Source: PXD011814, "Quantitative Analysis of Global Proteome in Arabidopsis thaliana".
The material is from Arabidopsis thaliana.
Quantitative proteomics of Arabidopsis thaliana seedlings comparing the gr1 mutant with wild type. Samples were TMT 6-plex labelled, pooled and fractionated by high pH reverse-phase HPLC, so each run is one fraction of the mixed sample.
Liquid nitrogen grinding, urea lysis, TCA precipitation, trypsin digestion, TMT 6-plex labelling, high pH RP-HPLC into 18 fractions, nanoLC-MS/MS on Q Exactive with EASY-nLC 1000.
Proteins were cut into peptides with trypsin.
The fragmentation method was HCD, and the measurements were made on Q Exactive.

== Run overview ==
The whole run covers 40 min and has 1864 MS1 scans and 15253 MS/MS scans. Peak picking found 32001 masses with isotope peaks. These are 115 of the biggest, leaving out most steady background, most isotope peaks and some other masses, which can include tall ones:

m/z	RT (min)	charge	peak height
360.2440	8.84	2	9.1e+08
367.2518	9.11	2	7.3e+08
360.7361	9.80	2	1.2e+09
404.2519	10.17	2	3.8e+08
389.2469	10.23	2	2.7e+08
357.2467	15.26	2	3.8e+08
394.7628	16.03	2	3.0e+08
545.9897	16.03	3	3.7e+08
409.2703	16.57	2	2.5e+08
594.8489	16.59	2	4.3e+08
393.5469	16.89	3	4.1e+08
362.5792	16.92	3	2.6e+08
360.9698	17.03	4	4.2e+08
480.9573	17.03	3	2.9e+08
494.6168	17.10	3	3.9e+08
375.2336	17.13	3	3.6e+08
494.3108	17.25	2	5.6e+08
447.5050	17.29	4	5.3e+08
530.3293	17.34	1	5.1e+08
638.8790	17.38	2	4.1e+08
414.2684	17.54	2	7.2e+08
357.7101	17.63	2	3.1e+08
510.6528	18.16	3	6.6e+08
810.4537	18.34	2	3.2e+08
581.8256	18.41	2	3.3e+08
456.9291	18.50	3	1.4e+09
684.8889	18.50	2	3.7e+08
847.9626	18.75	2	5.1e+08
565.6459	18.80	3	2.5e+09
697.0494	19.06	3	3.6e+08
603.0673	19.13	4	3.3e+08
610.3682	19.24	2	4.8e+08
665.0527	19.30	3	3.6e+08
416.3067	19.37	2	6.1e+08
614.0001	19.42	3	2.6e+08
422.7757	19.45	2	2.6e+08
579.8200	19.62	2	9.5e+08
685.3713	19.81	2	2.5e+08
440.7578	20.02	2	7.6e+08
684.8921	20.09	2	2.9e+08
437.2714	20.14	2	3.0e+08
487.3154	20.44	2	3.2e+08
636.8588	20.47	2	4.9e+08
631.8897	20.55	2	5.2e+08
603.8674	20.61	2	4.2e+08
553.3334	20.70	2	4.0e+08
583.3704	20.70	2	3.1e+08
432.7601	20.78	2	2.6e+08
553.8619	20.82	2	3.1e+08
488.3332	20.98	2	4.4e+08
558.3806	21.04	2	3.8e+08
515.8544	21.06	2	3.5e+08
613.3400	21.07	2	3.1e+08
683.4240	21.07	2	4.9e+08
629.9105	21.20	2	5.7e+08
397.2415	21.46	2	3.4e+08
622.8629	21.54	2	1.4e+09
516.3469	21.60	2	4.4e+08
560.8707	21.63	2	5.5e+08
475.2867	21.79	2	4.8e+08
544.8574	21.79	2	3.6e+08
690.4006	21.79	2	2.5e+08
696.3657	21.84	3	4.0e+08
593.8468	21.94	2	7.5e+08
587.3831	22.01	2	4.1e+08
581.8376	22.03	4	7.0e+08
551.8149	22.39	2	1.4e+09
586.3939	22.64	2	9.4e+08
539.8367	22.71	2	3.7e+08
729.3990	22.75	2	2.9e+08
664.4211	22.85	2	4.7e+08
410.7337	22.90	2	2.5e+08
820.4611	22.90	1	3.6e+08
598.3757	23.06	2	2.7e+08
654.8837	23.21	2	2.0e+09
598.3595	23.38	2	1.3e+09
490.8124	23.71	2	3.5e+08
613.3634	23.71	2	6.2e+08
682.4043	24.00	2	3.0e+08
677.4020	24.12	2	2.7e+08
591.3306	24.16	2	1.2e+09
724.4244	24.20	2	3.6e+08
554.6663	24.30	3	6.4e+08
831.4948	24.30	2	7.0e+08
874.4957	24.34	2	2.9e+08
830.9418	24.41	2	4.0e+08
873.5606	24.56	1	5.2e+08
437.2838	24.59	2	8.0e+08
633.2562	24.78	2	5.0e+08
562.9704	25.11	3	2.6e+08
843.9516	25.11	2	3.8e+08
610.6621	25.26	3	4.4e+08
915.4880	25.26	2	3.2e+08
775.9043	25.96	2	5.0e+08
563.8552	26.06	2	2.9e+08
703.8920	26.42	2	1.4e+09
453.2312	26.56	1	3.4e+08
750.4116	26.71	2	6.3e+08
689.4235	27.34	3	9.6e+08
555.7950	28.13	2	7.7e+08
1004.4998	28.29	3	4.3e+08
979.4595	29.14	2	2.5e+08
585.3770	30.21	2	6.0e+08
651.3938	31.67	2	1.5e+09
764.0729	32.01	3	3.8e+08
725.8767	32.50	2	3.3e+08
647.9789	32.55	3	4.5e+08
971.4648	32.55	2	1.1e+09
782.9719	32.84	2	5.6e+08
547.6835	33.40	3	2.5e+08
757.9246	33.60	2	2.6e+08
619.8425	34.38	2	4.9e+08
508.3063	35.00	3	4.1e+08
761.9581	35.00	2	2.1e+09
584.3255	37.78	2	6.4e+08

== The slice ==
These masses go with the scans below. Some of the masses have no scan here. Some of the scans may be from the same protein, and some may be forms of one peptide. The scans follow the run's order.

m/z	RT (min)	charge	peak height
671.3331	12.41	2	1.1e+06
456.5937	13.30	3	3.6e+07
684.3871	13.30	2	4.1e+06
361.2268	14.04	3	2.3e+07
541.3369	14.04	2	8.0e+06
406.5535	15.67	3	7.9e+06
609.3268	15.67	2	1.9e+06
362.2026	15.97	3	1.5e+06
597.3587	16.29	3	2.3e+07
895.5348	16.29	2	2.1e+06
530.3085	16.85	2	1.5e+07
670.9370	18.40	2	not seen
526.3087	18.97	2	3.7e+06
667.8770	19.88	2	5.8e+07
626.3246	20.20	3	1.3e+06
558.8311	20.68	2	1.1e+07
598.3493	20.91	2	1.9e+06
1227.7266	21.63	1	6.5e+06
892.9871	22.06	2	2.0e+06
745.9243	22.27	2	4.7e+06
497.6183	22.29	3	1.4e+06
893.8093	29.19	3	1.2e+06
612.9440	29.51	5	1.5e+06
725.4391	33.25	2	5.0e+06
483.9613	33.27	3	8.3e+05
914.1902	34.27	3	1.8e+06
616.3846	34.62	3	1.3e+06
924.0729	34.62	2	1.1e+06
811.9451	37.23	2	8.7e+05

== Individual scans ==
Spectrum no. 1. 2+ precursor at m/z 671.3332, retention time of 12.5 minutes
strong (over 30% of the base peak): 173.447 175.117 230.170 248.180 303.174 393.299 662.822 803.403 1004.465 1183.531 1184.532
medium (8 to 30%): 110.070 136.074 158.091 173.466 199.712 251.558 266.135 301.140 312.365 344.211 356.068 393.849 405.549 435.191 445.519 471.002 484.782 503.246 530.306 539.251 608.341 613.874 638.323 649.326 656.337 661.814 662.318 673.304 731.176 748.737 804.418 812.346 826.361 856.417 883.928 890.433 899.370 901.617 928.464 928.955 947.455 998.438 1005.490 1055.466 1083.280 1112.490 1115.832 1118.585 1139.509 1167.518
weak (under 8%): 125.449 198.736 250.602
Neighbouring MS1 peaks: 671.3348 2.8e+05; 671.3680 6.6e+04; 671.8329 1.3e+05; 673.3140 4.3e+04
Match: [TMT6plex]-GGVSSGESGGYR [99%]
Identified fragments: 175.117 [y1]; 539.251 [y5]; 812.346 [y8]; 899.370 [y9]; 998.438 [y10]; 1055.466 [y11]; 344.211 [b2]; 530.306 [b4]; 803.403 [b7]; 890.433 [b8]; 947.455 [b9]; 1004.465 [b10]; 158.091 [y1-NH3]; 435.191 [y4-NH3]; 662.318 [precursor-H2O++]; 662.822 [precursor-NH3++]; 136.074 [Y immonium]; 230.170 [intact tag]

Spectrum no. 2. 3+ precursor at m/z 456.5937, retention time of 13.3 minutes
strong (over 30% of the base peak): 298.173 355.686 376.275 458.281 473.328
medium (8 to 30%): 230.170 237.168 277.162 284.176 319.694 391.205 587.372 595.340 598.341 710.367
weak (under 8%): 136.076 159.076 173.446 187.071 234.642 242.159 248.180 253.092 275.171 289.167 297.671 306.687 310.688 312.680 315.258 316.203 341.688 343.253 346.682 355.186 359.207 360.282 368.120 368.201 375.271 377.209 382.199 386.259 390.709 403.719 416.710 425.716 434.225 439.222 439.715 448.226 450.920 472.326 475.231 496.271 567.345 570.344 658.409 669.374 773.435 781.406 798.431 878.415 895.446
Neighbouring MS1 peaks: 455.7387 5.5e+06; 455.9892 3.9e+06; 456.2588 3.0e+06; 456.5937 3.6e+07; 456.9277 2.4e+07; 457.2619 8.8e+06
Match: [TMT6plex]-IDHDANPK[TMT6plex] [99%]
Identified fragments: 376.275 [y1]; 473.328 [y2]; 237.168 [y2++]; 587.372 [y3]; 658.409 [y4]; 773.435 [y5]; 343.253 [b1]; 458.281 [b2]; 595.340 [b3]; 298.173 [b3++]; 710.367 [b4]; 355.686 [b4++]; 781.406 [b5]; 391.205 [b5++]; 895.446 [b6]; 448.226 [b6++]; 570.344 [y3-NH3]; 289.167 [b3-H2O++]; 346.682 [b4-H2O++]; 382.199 [b5-H2O++]; 878.415 [b6-NH3]; 439.222 [b6-H2O++]; 439.715 [b6-NH3++]; 315.258 [a1]; 567.345 [a3]; 450.920 [precursor-NH3+++]; 159.076 [internal DA-CO]; 187.071 [internal DA]; 253.092 [internal DH]; 368.120 [internal DHD]; 230.170 [intact tag]

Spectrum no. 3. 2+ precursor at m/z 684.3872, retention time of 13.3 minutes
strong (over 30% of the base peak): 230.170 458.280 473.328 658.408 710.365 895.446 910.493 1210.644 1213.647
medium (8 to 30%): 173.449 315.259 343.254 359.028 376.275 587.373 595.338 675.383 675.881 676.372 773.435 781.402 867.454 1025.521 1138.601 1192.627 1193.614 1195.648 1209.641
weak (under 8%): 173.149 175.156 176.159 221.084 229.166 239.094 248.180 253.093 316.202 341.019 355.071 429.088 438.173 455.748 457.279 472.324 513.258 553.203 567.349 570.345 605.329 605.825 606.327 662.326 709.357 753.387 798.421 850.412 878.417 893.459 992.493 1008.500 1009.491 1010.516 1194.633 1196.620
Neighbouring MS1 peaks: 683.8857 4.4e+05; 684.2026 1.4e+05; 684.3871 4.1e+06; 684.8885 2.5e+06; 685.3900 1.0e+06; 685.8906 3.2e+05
The same neutral mass as scan 2, in a different charge state and at about the same time. Shared peaks include that scan's b4, b5, b6, y1, y2, y3, y4 and y5.
Match: [TMT6plex]-IDHDANPK[TMT6plex] [99%]
Identified fragments: 376.275 [y1]; 473.328 [y2]; 587.373 [y3]; 658.408 [y4]; 773.435 [y5]; 910.493 [y6]; 455.748 [y6++]; 1025.521 [y7]; 513.258 [y7++]; 343.254 [b1]; 458.280 [b2]; 595.338 [b3]; 710.365 [b4]; 781.402 [b5]; 895.446 [b6]; 992.493 [b7]; 570.345 [y3-NH3]; 893.459 [y6-NH3]; 1008.500 [y7-NH3]; 878.417 [b6-NH3]; 315.259 [a1]; 567.349 [a3]; 867.454 [a6]; 675.383 [precursor-H2O++]; 253.093 [internal DH]; 438.173 [internal HDAN]; 230.170 [intact tag]; 675.881 [precursor-H2O++ 13C]

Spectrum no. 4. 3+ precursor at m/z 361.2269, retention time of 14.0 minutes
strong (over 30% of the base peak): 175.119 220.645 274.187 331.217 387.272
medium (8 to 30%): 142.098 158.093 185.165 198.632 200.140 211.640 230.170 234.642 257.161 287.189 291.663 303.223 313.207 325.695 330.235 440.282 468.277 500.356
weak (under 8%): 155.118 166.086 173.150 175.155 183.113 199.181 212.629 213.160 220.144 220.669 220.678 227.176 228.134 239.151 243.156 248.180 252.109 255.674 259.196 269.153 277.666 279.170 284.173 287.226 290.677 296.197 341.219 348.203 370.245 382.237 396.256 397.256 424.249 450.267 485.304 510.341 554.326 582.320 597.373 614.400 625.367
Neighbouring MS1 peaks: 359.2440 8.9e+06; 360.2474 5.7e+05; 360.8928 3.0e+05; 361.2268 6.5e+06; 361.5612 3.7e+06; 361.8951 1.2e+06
Match: [TMT6plex]-THNLIVR [99%]
Identified fragments: 175.119 [y1]; 274.187 [y2]; 387.272 [y3]; 500.356 [y4]; 614.400 [y5]; 331.217 [b1]; 468.277 [b2]; 234.642 [b2++]; 582.320 [b3]; 291.663 [b3++]; 348.203 [b4++]; 158.093 [y1-NH3]; 257.161 [y2-NH3]; 370.245 [y3-NH3]; 597.373 [y5-NH3]; 450.267 [b2-H2O]; 303.223 [a1]; 440.282 [a2]; 554.326 [a3]; 185.165 [internal IV-CO]; 199.181 [internal LI-CO]; 200.140 [internal NL-CO]; 213.160 [internal IV]; 227.176 [internal LI]; 228.134 [internal NL]; 252.109 [internal HN]; 341.219 [internal NLI]; 230.170 [intact tag]

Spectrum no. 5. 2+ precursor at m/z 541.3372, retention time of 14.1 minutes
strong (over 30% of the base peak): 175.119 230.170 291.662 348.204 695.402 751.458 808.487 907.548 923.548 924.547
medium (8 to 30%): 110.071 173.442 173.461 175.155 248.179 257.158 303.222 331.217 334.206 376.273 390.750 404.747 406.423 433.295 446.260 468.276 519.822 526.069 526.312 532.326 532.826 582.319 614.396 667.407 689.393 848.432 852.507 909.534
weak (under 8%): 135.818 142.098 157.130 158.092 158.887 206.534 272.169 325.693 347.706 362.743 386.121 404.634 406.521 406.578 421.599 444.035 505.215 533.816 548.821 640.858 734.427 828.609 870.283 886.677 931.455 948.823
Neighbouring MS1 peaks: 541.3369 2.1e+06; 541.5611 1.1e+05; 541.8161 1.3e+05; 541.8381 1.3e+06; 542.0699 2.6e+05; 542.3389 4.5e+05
Same neutral mass as scan 4, in a different charge state and at about the same time. The peaks in common include scan 4's b1, b2, b3, b4++, y1 and y5.
Match: [TMT6plex]-THNLIVR [95%]
Identified fragments: 175.119 [y1]; 614.396 [y5]; 751.458 [y6]; 331.217 [b1]; 468.276 [b2]; 582.319 [b3]; 695.402 [b4]; 348.204 [b4++]; 808.487 [b5]; 404.747 [b5++]; 907.548 [b6]; 158.092 [y1-NH3]; 257.158 [y2-NH3]; 734.427 [y6-NH3]; 303.222 [a1]; 667.407 [a4]; 532.326 [precursor-H2O++]; 532.826 [precursor-NH3++]; 110.071 [H immonium]; 230.170 [intact tag]

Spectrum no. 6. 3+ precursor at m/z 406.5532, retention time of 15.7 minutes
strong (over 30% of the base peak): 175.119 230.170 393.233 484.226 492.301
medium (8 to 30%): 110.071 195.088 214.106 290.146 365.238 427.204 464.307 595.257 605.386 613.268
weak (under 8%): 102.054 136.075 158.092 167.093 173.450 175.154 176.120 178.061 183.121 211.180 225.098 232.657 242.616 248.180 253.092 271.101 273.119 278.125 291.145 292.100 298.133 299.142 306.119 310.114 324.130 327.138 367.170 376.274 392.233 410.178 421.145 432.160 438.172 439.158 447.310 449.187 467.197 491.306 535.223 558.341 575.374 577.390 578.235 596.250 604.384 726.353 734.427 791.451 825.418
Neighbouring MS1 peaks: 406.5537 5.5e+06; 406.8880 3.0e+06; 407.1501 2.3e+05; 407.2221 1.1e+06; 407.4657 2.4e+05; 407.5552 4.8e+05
Match: [TMT6plex]-YVLEGHDR [99%]
Identified fragments: 175.119 [y1]; 290.146 [y2]; 427.204 [y3]; 214.106 [y3++]; 484.226 [y4]; 242.616 [y4++]; 613.268 [y5]; 726.353 [y6]; 825.418 [y7]; 393.233 [b1]; 492.301 [b2]; 605.386 [b3]; 734.427 [b4]; 791.451 [b5]; 158.092 [y1-NH3]; 273.119 [y2-NH3]; 410.178 [y3-NH3]; 467.197 [y4-NH3]; 595.257 [y5-H2O]; 298.133 [y5-H2O++]; 365.238 [a1]; 464.307 [a2]; 577.390 [a3]; 167.093 [internal GH-CO]; 195.088 [internal GH]; 225.098 [internal HD-CO]; 253.092 [internal HD]; 306.119 [internal EGH-H2O]; 310.114 [internal GHD]; 324.130 [internal EGH]; 439.158 [internal EGHD]; 102.054 [E immonium]; 110.071 [H immonium]; 136.075 [Y immonium]; 230.170 [intact tag]

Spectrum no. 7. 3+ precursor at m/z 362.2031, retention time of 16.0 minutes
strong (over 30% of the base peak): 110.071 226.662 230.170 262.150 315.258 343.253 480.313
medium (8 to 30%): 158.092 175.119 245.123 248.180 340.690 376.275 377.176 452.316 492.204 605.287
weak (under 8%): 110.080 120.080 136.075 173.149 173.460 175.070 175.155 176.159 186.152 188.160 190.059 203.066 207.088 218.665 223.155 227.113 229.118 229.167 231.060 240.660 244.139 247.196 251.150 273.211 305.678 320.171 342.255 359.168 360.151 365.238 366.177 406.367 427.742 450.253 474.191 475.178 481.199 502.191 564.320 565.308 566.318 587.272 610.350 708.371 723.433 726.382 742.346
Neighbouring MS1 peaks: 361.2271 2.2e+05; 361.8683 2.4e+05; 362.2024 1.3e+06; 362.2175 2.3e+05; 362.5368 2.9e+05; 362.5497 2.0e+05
Match: [TMT6plex]-LHLDDSR [99%]
Identified fragments: 175.119 [y1]; 262.150 [y2]; 377.176 [y3]; 492.204 [y4]; 605.287 [y5]; 742.346 [y6]; 343.253 [b1]; 480.313 [b2]; 240.660 [b2++]; 158.092 [y1-NH3]; 244.139 [y2-H2O]; 245.123 [y2-NH3]; 359.168 [y3-H2O]; 360.151 [y3-NH3]; 474.191 [y4-H2O]; 475.178 [y4-NH3]; 587.272 [y5-H2O]; 315.258 [a1]; 452.316 [a2]; 175.070 [internal DS-CO]; 203.066 [internal DS]; 223.155 [internal HL-CO]; 229.118 [internal LD]; 231.060 [internal DD]; 251.150 [internal HL]; 366.177 [internal HLD]; 481.199 [internal HLDD]; 110.071 [H immonium]; 230.170 [intact tag]

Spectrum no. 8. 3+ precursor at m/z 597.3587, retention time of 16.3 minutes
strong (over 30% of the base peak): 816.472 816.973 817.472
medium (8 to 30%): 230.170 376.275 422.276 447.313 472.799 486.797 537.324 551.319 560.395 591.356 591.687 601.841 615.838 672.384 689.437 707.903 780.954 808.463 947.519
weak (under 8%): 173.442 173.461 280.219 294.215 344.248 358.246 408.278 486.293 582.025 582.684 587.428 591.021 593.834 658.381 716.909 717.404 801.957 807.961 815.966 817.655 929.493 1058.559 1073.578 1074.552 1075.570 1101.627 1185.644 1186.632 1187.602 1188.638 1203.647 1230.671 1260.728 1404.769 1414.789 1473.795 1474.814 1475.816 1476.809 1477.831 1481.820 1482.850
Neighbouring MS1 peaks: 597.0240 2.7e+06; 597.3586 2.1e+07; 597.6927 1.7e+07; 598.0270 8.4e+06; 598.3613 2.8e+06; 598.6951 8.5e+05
Match: [TMT6plex]-K[TMT6plex]QQEEELAK[TMT6plex] [99%]
Identified fragments: 376.275 [y1]; 447.313 [y2]; 560.395 [y3]; 689.437 [y4]; 947.519 [y6]; 1075.570 [y7]; 1203.647 [y8]; 587.428 [b1]; 294.215 [b1++]; 358.246 [b2++]; 422.276 [b3++]; 486.797 [b4++]; 1101.627 [b5]; 551.319 [b5++]; 1230.671 [b6]; 615.838 [b6++]; 672.384 [b7++]; 1414.789 [b8]; 707.903 [b8++]; 1058.559 [y7-NH3]; 591.356 [precursor-H2O+++]; 591.687 [precursor-NH3+++]; 230.170 [intact tag]

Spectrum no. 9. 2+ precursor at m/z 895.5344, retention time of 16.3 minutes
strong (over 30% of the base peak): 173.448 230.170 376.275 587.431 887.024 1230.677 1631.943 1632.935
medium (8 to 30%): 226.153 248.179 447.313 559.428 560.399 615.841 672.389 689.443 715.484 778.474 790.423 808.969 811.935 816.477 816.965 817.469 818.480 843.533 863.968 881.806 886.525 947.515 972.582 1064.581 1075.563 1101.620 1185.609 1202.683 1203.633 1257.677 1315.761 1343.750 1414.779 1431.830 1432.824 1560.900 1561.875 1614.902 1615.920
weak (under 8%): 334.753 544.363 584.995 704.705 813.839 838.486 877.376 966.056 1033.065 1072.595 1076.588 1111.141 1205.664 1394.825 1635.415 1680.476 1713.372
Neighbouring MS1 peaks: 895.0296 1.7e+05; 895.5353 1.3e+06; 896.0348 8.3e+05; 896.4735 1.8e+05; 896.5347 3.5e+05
Same neutral mass as scan 8, at another charge and at about the same time. The peaks in common include scan 8's b8, y1, y2, y3, y4, y6, y7 and y8.
Match: [TMT6plex]-K[TMT6plex]QQEEELAK[TMT6plex] [99%]
Identified fragments: 376.275 [y1]; 447.313 [y2]; 560.399 [y3]; 689.443 [y4]; 818.480 [y5]; 947.515 [y6]; 1075.563 [y7]; 1203.633 [y8]; 587.431 [b1]; 715.484 [b2]; 843.533 [b3]; 972.582 [b4]; 1101.620 [b5]; 1230.677 [b6]; 615.841 [b6++]; 1343.750 [b7]; 672.389 [b7++]; 1414.779 [b8]; 1185.609 [y8-H2O]; 559.428 [a1]; 1315.761 [a7]; 886.525 [precursor-H2O++]; 887.024 [precursor-NH3++]; 230.170 [intact tag]

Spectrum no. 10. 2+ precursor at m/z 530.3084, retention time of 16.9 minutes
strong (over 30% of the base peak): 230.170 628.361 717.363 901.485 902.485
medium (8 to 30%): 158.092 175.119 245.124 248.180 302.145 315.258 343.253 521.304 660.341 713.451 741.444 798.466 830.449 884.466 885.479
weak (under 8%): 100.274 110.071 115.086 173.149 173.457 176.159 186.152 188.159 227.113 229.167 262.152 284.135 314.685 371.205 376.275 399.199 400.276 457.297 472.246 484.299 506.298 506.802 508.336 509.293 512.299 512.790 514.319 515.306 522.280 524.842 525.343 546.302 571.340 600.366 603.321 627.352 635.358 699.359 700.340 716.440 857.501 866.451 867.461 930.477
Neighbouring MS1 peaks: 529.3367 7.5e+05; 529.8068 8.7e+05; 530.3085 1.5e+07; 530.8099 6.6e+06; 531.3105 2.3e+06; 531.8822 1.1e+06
Match: [TMT6plex]-LGGGGGLGSR [99%]
Identified fragments: 175.119 [y1]; 262.152 [y2]; 546.302 [y6]; 603.321 [y7]; 660.341 [y8]; 717.363 [y9]; 343.253 [b1]; 400.276 [b2]; 457.297 [b3]; 514.319 [b4]; 571.340 [b5]; 628.361 [b6]; 741.444 [b7]; 798.466 [b8]; 158.092 [y1-NH3]; 245.124 [y2-NH3]; 302.145 [y3-NH3]; 699.359 [y9-H2O]; 700.340 [y9-NH3]; 315.258 [a1]; 600.366 [a6]; 713.451 [a7]; 521.304 [precursor-H2O++]; 230.170 [intact tag]

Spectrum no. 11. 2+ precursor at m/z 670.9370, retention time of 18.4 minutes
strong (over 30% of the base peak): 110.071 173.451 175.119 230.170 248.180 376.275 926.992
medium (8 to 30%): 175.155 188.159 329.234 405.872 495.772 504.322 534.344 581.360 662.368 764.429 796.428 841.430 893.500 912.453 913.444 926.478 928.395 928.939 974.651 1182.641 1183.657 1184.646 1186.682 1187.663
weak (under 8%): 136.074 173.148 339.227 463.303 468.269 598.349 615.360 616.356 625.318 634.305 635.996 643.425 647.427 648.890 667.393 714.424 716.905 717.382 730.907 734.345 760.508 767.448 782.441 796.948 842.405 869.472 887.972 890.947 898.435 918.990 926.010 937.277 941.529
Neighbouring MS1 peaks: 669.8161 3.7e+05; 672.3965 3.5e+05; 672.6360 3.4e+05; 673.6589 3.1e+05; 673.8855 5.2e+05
Match: [TMT6plex]-HTIIIASK[TMT6plex] [99%]
Identified fragments: 376.275 [y1]; 463.303 [y2]; 534.344 [y3]; 647.427 [y4]; 760.508 [y5]; 974.651 [y7]; 468.269 [b2]; 581.360 [b3]; 110.071 [H immonium]; 230.170 [intact tag]

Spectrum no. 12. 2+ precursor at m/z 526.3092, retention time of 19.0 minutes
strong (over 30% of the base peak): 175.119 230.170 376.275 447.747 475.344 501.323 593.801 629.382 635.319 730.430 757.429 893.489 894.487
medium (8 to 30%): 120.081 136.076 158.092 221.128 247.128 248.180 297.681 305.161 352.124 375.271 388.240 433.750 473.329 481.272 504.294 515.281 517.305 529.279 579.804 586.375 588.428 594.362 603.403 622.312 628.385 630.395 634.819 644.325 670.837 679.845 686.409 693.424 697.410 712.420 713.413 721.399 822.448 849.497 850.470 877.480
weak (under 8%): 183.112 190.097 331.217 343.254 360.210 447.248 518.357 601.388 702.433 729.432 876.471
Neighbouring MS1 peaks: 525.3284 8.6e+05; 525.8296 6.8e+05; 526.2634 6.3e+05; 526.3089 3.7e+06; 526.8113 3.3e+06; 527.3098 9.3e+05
Match: [TMT6plex]-TGLQTFR [50%]; or [TMT6plex]-TGIQTFR [50%]
Identified fragments for the leading candidate: 175.119 [y1]; 721.399 [y6]; 331.217 [b1]; 388.240 [b2]; 501.323 [b3]; 629.382 [b4]; 730.430 [b5]; 158.092 [y1-NH3]; 305.161 [y2-NH3]; 712.420 [b5-H2O]; 473.329 [a3]; 601.388 [a4]; 702.433 [a5]; 517.305 [precursor-H2O++]; 120.081 [F immonium]; 230.170 [intact tag]

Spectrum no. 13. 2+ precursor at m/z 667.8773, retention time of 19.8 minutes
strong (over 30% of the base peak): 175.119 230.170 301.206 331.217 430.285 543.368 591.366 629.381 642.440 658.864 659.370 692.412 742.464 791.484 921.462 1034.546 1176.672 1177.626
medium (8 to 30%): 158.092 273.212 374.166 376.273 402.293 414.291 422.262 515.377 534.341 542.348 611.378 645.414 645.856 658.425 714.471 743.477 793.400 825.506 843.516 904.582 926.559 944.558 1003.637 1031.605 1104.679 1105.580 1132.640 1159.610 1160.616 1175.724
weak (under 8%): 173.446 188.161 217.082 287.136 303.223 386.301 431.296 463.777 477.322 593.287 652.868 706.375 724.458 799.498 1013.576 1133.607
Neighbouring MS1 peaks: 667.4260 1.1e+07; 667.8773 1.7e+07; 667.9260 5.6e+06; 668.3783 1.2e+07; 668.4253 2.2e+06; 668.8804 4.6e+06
Match: [TMT6plex]-ALQSLTTSER [99%]
Identified fragments: 175.119 [y1]; 593.287 [y5]; 706.375 [y6]; 793.400 [y7]; 921.462 [y8]; 1034.546 [y9]; 301.206 [b1]; 414.291 [b2]; 542.348 [b3]; 629.381 [b4]; 742.464 [b5]; 843.516 [b6]; 944.558 [b7]; 158.092 [y1-NH3]; 287.136 [y2-NH3]; 374.166 [y3-NH3]; 724.458 [b5-H2O]; 825.506 [b6-H2O]; 1013.576 [b8-H2O]; 273.212 [a1]; 714.471 [a5]; 658.864 [precursor-H2O++]; 217.082 [internal SE]; 230.170 [intact tag]; 659.370 [precursor-H2O++ 13C]
Probable second peptide in the scan: [TMT6plex]-TVLVTGGTK[TMT6plex], charge 2, m/z 667.43; its peaks: 376.273 [y1]; 430.285 [b2]; 477.322 [y2]; 534.341 [y3]; 543.368 [b3]; 591.366 [y4]; 642.440 [b4]; 692.412 [y5]; 791.484 [y6]; 1003.637 [y8]

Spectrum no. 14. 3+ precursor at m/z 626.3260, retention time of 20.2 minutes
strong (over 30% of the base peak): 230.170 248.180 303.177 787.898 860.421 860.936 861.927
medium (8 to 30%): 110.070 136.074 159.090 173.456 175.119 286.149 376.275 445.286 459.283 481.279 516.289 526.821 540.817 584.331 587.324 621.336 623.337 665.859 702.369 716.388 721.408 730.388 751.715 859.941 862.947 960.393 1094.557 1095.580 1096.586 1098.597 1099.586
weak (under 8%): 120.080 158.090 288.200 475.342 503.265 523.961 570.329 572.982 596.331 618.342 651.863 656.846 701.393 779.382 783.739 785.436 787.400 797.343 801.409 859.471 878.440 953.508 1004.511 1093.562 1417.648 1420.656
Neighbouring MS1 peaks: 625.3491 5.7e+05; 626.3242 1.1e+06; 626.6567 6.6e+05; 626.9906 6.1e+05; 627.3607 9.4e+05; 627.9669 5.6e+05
Match: [TMT6plex]-K[TMT6plex]GSWYSYEDQR [99%]
Identified fragments: 175.119 [y1]; 303.177 [y2]; 797.343 [y6]; 960.393 [y7]; 459.283 [b4++]; 540.817 [b5++]; 584.331 [b6++]; 665.859 [b7++]; 730.388 [b8++]; 787.898 [b9++]; 158.090 [y1-NH3]; 286.149 [y2-NH3]; 779.382 [b9-NH3++]; 136.074 [Y immonium]; 159.090 [W immonium]; 230.170 [intact tag]

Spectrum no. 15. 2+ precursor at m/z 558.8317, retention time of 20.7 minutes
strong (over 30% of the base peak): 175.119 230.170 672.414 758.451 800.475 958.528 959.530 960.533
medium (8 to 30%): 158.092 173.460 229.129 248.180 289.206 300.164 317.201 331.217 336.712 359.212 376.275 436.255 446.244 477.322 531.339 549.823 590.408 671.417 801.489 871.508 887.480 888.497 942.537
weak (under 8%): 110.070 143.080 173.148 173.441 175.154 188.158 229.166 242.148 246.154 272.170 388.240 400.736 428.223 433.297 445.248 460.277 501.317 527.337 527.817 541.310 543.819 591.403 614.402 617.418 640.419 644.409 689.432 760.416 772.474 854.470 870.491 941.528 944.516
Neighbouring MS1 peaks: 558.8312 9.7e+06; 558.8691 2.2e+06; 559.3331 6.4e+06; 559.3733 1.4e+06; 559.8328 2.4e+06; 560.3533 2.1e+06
Match: [TMT6plex]-ESLLQAAR [98%]
Identified fragments: 175.119 [y1]; 246.154 [y2]; 445.248 [y4]; 671.417 [y6]; 758.451 [y7]; 359.212 [b1]; 446.244 [b2]; 672.414 [b4]; 800.475 [b5]; 871.508 [b6]; 942.537 [b7]; 158.092 [y1-NH3]; 229.129 [y2-NH3]; 300.164 [y3-NH3]; 428.223 [y4-NH3]; 541.310 [b3-H2O]; 854.470 [b6-NH3]; 331.217 [a1]; 531.339 [a3]; 772.474 [a5]; 549.823 [precursor-H2O++]; 230.170 [intact tag]

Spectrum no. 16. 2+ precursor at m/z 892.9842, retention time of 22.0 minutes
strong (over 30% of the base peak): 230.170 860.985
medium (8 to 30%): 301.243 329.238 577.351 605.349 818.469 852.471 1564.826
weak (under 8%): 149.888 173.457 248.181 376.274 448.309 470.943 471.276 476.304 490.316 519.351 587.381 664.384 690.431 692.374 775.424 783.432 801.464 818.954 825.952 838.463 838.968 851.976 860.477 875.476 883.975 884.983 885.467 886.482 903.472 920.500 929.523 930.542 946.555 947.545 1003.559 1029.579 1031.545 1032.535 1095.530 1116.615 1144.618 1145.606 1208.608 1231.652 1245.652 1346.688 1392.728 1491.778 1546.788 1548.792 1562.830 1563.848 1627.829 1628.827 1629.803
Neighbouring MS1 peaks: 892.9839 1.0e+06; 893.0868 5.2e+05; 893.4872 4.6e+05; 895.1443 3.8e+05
Match: [TMT6plex]-VFESM[Oxidation]QQLSNK[TMT6plex] [99%]
Identified fragments: 376.274 [y1]; 490.316 [y2]; 577.351 [y3]; 690.431 [y4]; 946.555 [y6]; 329.238 [b1]; 476.304 [b2]; 605.349 [b3]; 692.374 [b4]; 1095.530 [b7]; 1208.608 [b8]; 801.464 [y5-NH3]; 929.523 [y6-NH3]; 1029.579 [y7-CH4SO]; 1116.615 [y8-CH4SO]; 1245.652 [y9-CH4SO]; 1392.728 [y10-CH4SO]; 903.472 [b6-CH4SO]; 1144.618 [b8-CH4SO]; 1231.652 [b9-CH4SO]; 301.243 [a1]; 448.309 [a2]; 664.384 [a4]; 860.985 [precursor-CH4SO++]; 883.975 [precursor-H2O++]; 230.170 [intact tag]

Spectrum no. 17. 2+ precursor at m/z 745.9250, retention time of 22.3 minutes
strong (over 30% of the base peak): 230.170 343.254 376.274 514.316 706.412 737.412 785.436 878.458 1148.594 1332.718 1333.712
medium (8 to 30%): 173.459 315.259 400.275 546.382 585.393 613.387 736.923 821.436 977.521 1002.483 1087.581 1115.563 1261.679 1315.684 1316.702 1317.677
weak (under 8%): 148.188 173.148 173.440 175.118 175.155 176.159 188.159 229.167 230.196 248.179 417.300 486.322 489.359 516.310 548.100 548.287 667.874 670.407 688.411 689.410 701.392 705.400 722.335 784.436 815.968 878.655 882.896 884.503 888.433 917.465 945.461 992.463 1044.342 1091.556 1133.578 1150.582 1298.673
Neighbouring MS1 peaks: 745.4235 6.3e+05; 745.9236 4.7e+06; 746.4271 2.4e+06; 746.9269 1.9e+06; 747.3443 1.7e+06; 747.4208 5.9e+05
Match: [TMT6plex]-IGNVGDC[Carbamidomethyl]GLK[TMT6plex] [99%]
Identified fragments: 376.274 [y1]; 489.359 [y2]; 546.382 [y3]; 706.412 [y4]; 821.436 [y5]; 878.458 [y6]; 977.521 [y7]; 1091.556 [y8]; 1148.594 [y9]; 343.254 [b1]; 400.275 [b2]; 514.316 [b3]; 613.387 [b4]; 670.407 [b5]; 785.436 [b6]; 945.461 [b7]; 1002.483 [b8]; 1115.563 [b9]; 315.259 [a1]; 486.322 [a3]; 585.393 [a4]; 917.465 [a7]; 1087.581 [a9]; 736.923 [precursor-H2O++]; 737.412 [precursor-NH3++]; 230.170 [intact tag]

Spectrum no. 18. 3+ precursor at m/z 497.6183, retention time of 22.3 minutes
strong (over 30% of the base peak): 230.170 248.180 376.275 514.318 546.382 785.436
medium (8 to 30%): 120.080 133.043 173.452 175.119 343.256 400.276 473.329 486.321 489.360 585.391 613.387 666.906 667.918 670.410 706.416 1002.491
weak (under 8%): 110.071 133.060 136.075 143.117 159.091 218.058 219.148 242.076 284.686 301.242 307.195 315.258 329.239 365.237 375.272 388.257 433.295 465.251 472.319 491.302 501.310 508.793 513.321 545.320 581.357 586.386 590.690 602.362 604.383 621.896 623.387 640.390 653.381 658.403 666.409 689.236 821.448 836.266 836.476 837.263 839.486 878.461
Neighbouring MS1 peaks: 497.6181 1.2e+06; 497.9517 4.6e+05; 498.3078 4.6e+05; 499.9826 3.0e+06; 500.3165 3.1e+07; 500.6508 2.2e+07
The same neutral mass as scan 17, at another charge and at about the same time. The peaks in common include scan 17's b6, b8, y1, y2, y3, y4, y5 and y6.
Match: [TMT6plex]-IGNVGDC[Carbamidomethyl]GLK[TMT6plex] [99%]
Identified fragments: 376.275 [y1]; 489.360 [y2]; 546.382 [y3]; 706.416 [y4]; 821.448 [y5]; 878.461 [y6]; 343.256 [b1]; 400.276 [b2]; 514.318 [b3]; 613.387 [b4]; 670.410 [b5]; 785.436 [b6]; 1002.491 [b8]; 653.381 [b5-NH3]; 315.258 [a1]; 486.321 [a3]; 585.391 [a4]; 218.058 [internal C[Carbamidomethyl]G]; 133.043 [C(cam) immonium]; 230.170 [intact tag]

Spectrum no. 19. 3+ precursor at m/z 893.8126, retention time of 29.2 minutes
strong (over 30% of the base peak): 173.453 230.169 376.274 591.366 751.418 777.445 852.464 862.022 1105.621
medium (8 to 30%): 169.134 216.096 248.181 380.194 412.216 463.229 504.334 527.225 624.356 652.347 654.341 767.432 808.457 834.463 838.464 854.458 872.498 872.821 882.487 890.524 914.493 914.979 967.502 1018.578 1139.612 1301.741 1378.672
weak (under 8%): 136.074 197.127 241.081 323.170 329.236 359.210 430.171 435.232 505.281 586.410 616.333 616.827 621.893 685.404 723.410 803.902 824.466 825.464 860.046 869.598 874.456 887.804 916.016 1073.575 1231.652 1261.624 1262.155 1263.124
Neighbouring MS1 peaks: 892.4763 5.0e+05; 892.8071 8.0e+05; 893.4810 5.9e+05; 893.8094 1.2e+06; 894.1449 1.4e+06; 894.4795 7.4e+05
Match: [TMT6plex]-SSTFVTPPQGM[Oxidation]PVSQIWSQK[TMT6plex] [99%]
Identified fragments: 376.274 [y1]; 504.334 [y2]; 591.366 [y3]; 777.445 [y4]; 890.524 [y5]; 1018.578 [y6]; 1105.621 [y7]; 1301.741 [y9]; 914.493 [y14++]; 505.281 [b3]; 652.347 [b4]; 751.418 [b5]; 852.464 [b6]; 1231.652 [b10]; 1378.672 [b11]; 882.487 [y14-CH4SO++]; 834.463 [b6-H2O]; 624.356 [a4]; 824.466 [a6]; 887.804 [precursor-H2O+++]; 169.134 [internal PV-CO]; 197.127 [internal PV]; 216.096 [internal SQ]; 323.170 [internal PPQ]; 380.194 [internal PPQG]; 412.216 [internal PVSQ]; 527.225 [internal PPQGM[Oxidation]]; 230.169 [intact tag]; 825.464 [a6 13C]

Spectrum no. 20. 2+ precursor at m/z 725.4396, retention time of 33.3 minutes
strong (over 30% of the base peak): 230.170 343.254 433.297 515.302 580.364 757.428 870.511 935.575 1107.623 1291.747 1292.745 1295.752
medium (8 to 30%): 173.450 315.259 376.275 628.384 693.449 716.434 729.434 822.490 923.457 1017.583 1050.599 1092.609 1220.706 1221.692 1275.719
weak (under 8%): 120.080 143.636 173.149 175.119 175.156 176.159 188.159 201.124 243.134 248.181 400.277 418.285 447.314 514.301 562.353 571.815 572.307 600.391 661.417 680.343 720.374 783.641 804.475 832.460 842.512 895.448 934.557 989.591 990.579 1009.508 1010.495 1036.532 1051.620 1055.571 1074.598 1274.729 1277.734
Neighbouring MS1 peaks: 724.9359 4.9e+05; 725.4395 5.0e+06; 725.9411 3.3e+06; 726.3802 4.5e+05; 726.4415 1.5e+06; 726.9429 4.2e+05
Match: [TMT6plex]-IGDLELFGK[TMT6plex] [99%]
Identified fragments: 376.275 [y1]; 433.297 [y2]; 580.364 [y3]; 693.449 [y4]; 822.490 [y5]; 935.575 [y6]; 1050.599 [y7]; 1107.623 [y8]; 343.254 [b1]; 400.277 [b2]; 515.302 [b3]; 628.384 [b4]; 757.428 [b5]; 870.511 [b6]; 1017.583 [b7]; 1074.598 [b8]; 562.353 [y3-H2O]; 804.475 [y5-H2O]; 315.259 [a1]; 600.391 [a4]; 729.434 [a5]; 842.512 [a6]; 989.591 [a7]; 716.434 [precursor-H2O++]; 243.134 [internal LE]; 120.080 [F immonium]; 230.170 [intact tag]

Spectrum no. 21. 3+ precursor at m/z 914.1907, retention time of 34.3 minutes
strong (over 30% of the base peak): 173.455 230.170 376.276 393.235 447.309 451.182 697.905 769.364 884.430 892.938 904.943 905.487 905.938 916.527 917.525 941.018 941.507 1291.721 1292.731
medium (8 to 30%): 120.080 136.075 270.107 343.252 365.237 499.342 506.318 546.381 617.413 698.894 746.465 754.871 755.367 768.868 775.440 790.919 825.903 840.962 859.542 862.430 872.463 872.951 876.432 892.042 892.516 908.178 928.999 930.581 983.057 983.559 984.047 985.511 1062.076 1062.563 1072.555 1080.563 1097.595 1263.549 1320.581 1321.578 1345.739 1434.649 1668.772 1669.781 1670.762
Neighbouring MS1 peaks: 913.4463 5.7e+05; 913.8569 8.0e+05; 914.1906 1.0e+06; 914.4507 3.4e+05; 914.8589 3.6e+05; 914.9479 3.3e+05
Match: [TMT6plex]-LVAFDK[TMT6plex]FDNTAEALEAVAK[TMT6plex] at M+1 [99%]
Identified fragments: 376.276 [y1]; 447.309 [y2]; 546.381 [y3]; 617.413 [y4]; 746.465 [y5]; 859.542 [y6]; 930.581 [y7]; 1345.739 [y11]; 983.057 [y14++]; 343.252 [b1]; 775.440 [b5]; 697.905 [b8++]; 840.962 [b11++]; 905.487 [b12++]; 941.018 [b13++]; 1062.076 [b15++]; 1097.595 [b16++]; 908.178 [precursor-NH3+++]; 120.080 [F immonium]; 230.170 [intact tag]; 983.559 [y14++ 13C]

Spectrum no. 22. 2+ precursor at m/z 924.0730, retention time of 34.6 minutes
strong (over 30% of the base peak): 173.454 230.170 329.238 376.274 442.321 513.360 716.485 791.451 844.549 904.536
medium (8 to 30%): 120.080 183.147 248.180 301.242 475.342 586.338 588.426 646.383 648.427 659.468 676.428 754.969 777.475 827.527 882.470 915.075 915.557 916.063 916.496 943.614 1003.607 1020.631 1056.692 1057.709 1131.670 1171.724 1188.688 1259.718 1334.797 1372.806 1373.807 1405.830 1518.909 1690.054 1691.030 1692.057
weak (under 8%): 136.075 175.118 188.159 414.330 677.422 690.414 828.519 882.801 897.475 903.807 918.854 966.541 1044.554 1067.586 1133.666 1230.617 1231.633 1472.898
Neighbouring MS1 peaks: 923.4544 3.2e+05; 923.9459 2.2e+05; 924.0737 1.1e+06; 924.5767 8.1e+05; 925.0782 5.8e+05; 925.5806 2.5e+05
Match: [TMT6plex]-VLAYDLVQGALVK[TMT6plex] [99%]
Identified fragments: 376.274 [y1]; 475.342 [y2]; 588.426 [y3]; 659.468 [y4]; 716.485 [y5]; 844.549 [y6]; 943.614 [y7]; 1056.692 [y8]; 1171.724 [y9]; 1334.797 [y10]; 1405.830 [y11]; 1518.909 [y12]; 329.238 [b1]; 442.321 [b2]; 513.360 [b3]; 676.428 [b4]; 791.451 [b5]; 904.536 [b6]; 1003.607 [b7]; 1131.670 [b8]; 1188.688 [b9]; 1259.718 [b10]; 1372.806 [b11]; 827.527 [y6-NH3]; 301.242 [a1]; 414.330 [a2]; 648.427 [a4]; 915.075 [precursor-H2O++]; 915.557 [precursor-NH3++]; 136.075 [Y immonium]; 230.170 [intact tag]; 916.063 [precursor-NH3++ 13C]; 1373.807 [b11 13C]

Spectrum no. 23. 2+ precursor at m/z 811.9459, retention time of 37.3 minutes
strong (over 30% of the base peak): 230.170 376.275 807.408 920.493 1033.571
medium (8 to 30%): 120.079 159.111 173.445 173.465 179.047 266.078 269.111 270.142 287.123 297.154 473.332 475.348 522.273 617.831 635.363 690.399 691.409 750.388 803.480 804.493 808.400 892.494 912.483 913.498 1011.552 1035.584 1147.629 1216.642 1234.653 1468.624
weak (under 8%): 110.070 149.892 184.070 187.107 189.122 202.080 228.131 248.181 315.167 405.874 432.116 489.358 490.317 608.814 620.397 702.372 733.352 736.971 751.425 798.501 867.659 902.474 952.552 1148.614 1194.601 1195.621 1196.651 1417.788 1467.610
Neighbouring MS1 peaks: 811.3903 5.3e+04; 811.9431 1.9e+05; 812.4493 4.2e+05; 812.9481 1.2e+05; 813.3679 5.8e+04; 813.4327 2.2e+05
Match: [TMT6plex]-EYIDGLLNSISVA [99%]
Identified fragments: 189.122 [y2]; 522.273 [b2]; 635.363 [b3]; 750.388 [b4]; 807.408 [b5]; 920.493 [b6]; 1033.571 [b7]; 1147.629 [b8]; 1234.653 [b9]; 902.474 [b6-H2O]; 1216.642 [b9-H2O]; 892.494 [a6]; 297.154 [internal LNS-H2O]; 315.167 [internal LNS]; 230.170 [intact tag]

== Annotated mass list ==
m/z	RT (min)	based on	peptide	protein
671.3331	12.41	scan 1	[TMT6plex]-GGVSSGESGGYR	RGGA
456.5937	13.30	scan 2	[TMT6plex]-IDHDANPK[TMT6plex]	ATHX
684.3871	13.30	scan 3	[TMT6plex]-IDHDANPK[TMT6plex]	ATHX
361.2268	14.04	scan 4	[TMT6plex]-THNLIVR	RPN3B (or a close relative)
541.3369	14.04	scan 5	[TMT6plex]-THNLIVR	RPN3B (or a close relative)
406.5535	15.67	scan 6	[TMT6plex]-YVLEGHDR	At2g21390 (or a close relative)
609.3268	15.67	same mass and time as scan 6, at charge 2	[TMT6plex]-YVLEGHDR	At2g21390 (or a close relative)
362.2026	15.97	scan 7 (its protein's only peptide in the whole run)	[TMT6plex]-LHLDDSR	CBSCBSPB1 (rests on one peptide)
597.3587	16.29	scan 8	[TMT6plex]-K[TMT6plex]QQEEELAK[TMT6plex]	RPN3B (or a close relative)
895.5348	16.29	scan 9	[TMT6plex]-K[TMT6plex]QQEEELAK[TMT6plex]	RPN3B (or a close relative)
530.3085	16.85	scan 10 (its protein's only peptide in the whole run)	[TMT6plex]-LGGGGGLGSR	CYS4 (rests on one peptide)
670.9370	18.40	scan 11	[TMT6plex]-HTIIIASK[TMT6plex]	At2g21390 (or a close relative)
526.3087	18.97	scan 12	[TMT6plex]-TGLQTFR (I or L uncertain)	At2g21390 (or a close relative)
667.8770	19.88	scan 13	[TMT6plex]-ALQSLTTSER	RGGA
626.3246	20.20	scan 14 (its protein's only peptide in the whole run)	[TMT6plex]-K[TMT6plex]GSWYSYEDQR	RECA (rests on one peptide)
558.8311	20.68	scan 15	[TMT6plex]-ESLLQAAR	RPN3B (or a close relative)
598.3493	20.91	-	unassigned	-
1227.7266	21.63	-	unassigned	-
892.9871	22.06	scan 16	[TMT6plex]-VFESM[Oxidation]QQLSNK[TMT6plex]	RGGA (or a close relative)
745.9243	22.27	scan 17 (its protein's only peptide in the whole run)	[TMT6plex]-IGNVGDC[Carbamidomethyl]GLK[TMT6plex]	At2g30170 (rests on one peptide)
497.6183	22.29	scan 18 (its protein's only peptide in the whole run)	[TMT6plex]-IGNVGDC[Carbamidomethyl]GLK[TMT6plex]	At2g30170 (rests on one peptide)
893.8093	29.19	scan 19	[TMT6plex]-SSTFVTPPQGM[Oxidation]PVSQIWSQK[TMT6plex]	At2g21390
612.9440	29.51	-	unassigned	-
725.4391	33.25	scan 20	[TMT6plex]-IGDLELFGK[TMT6plex]	RPN3B
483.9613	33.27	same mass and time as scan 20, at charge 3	[TMT6plex]-IGDLELFGK[TMT6plex]	RPN3B
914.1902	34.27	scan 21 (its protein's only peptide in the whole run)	[TMT6plex]-LVAFDK[TMT6plex]FDNTAEALEAVAK[TMT6plex] at M+1	NOP5-1 (rests on one peptide)
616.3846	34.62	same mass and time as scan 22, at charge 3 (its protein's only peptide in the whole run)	[TMT6plex]-VLAYDLVQGALVK[TMT6plex]	hypothetical protein (A0A654FMQ8) (rests on one peptide)
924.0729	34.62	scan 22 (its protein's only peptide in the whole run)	[TMT6plex]-VLAYDLVQGALVK[TMT6plex]	hypothetical protein (A0A654FMQ8) (rests on one peptide)
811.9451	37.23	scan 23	[TMT6plex]-EYIDGLLNSISVA	ATHX

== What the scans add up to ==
- Scans 1, 13 and 16: 3 peptides of RGG repeats nuclear RNA binding protein A (RGGA, O23523). These scans cover residues 241-250, 256-266 and 325-336 of its 355 residues. 1 of the peptides could also come from a close relative.
- Scans 2, 3 and 23: 2 peptides of Thioredoxin X, chloroplastic (ATHX, Q8LD49). These scans cover residues 125-132 and 170-182 of its 182 residues.
- Scans 4, 5, 8, 9, 15 and 20: 4 peptides of 26S proteasome non-ATPase regulatory subunit 3 homolog B (RPN3B, Q9LQR8). These scans cover residues 260-267, 321-329, 343-349 and 469-477 of its 487 residues. 3 of the peptides could also come from a close relative.
- Scans 6, 11, 12 and 19: 4 peptides of Coatomer subunit alpha-2 (At2g21390, Q9SJT9). These scans cover residues 198-205, 281-287, 511-518 and 899-918 of its 1218 residues. 3 of the peptides could also come from a close relative.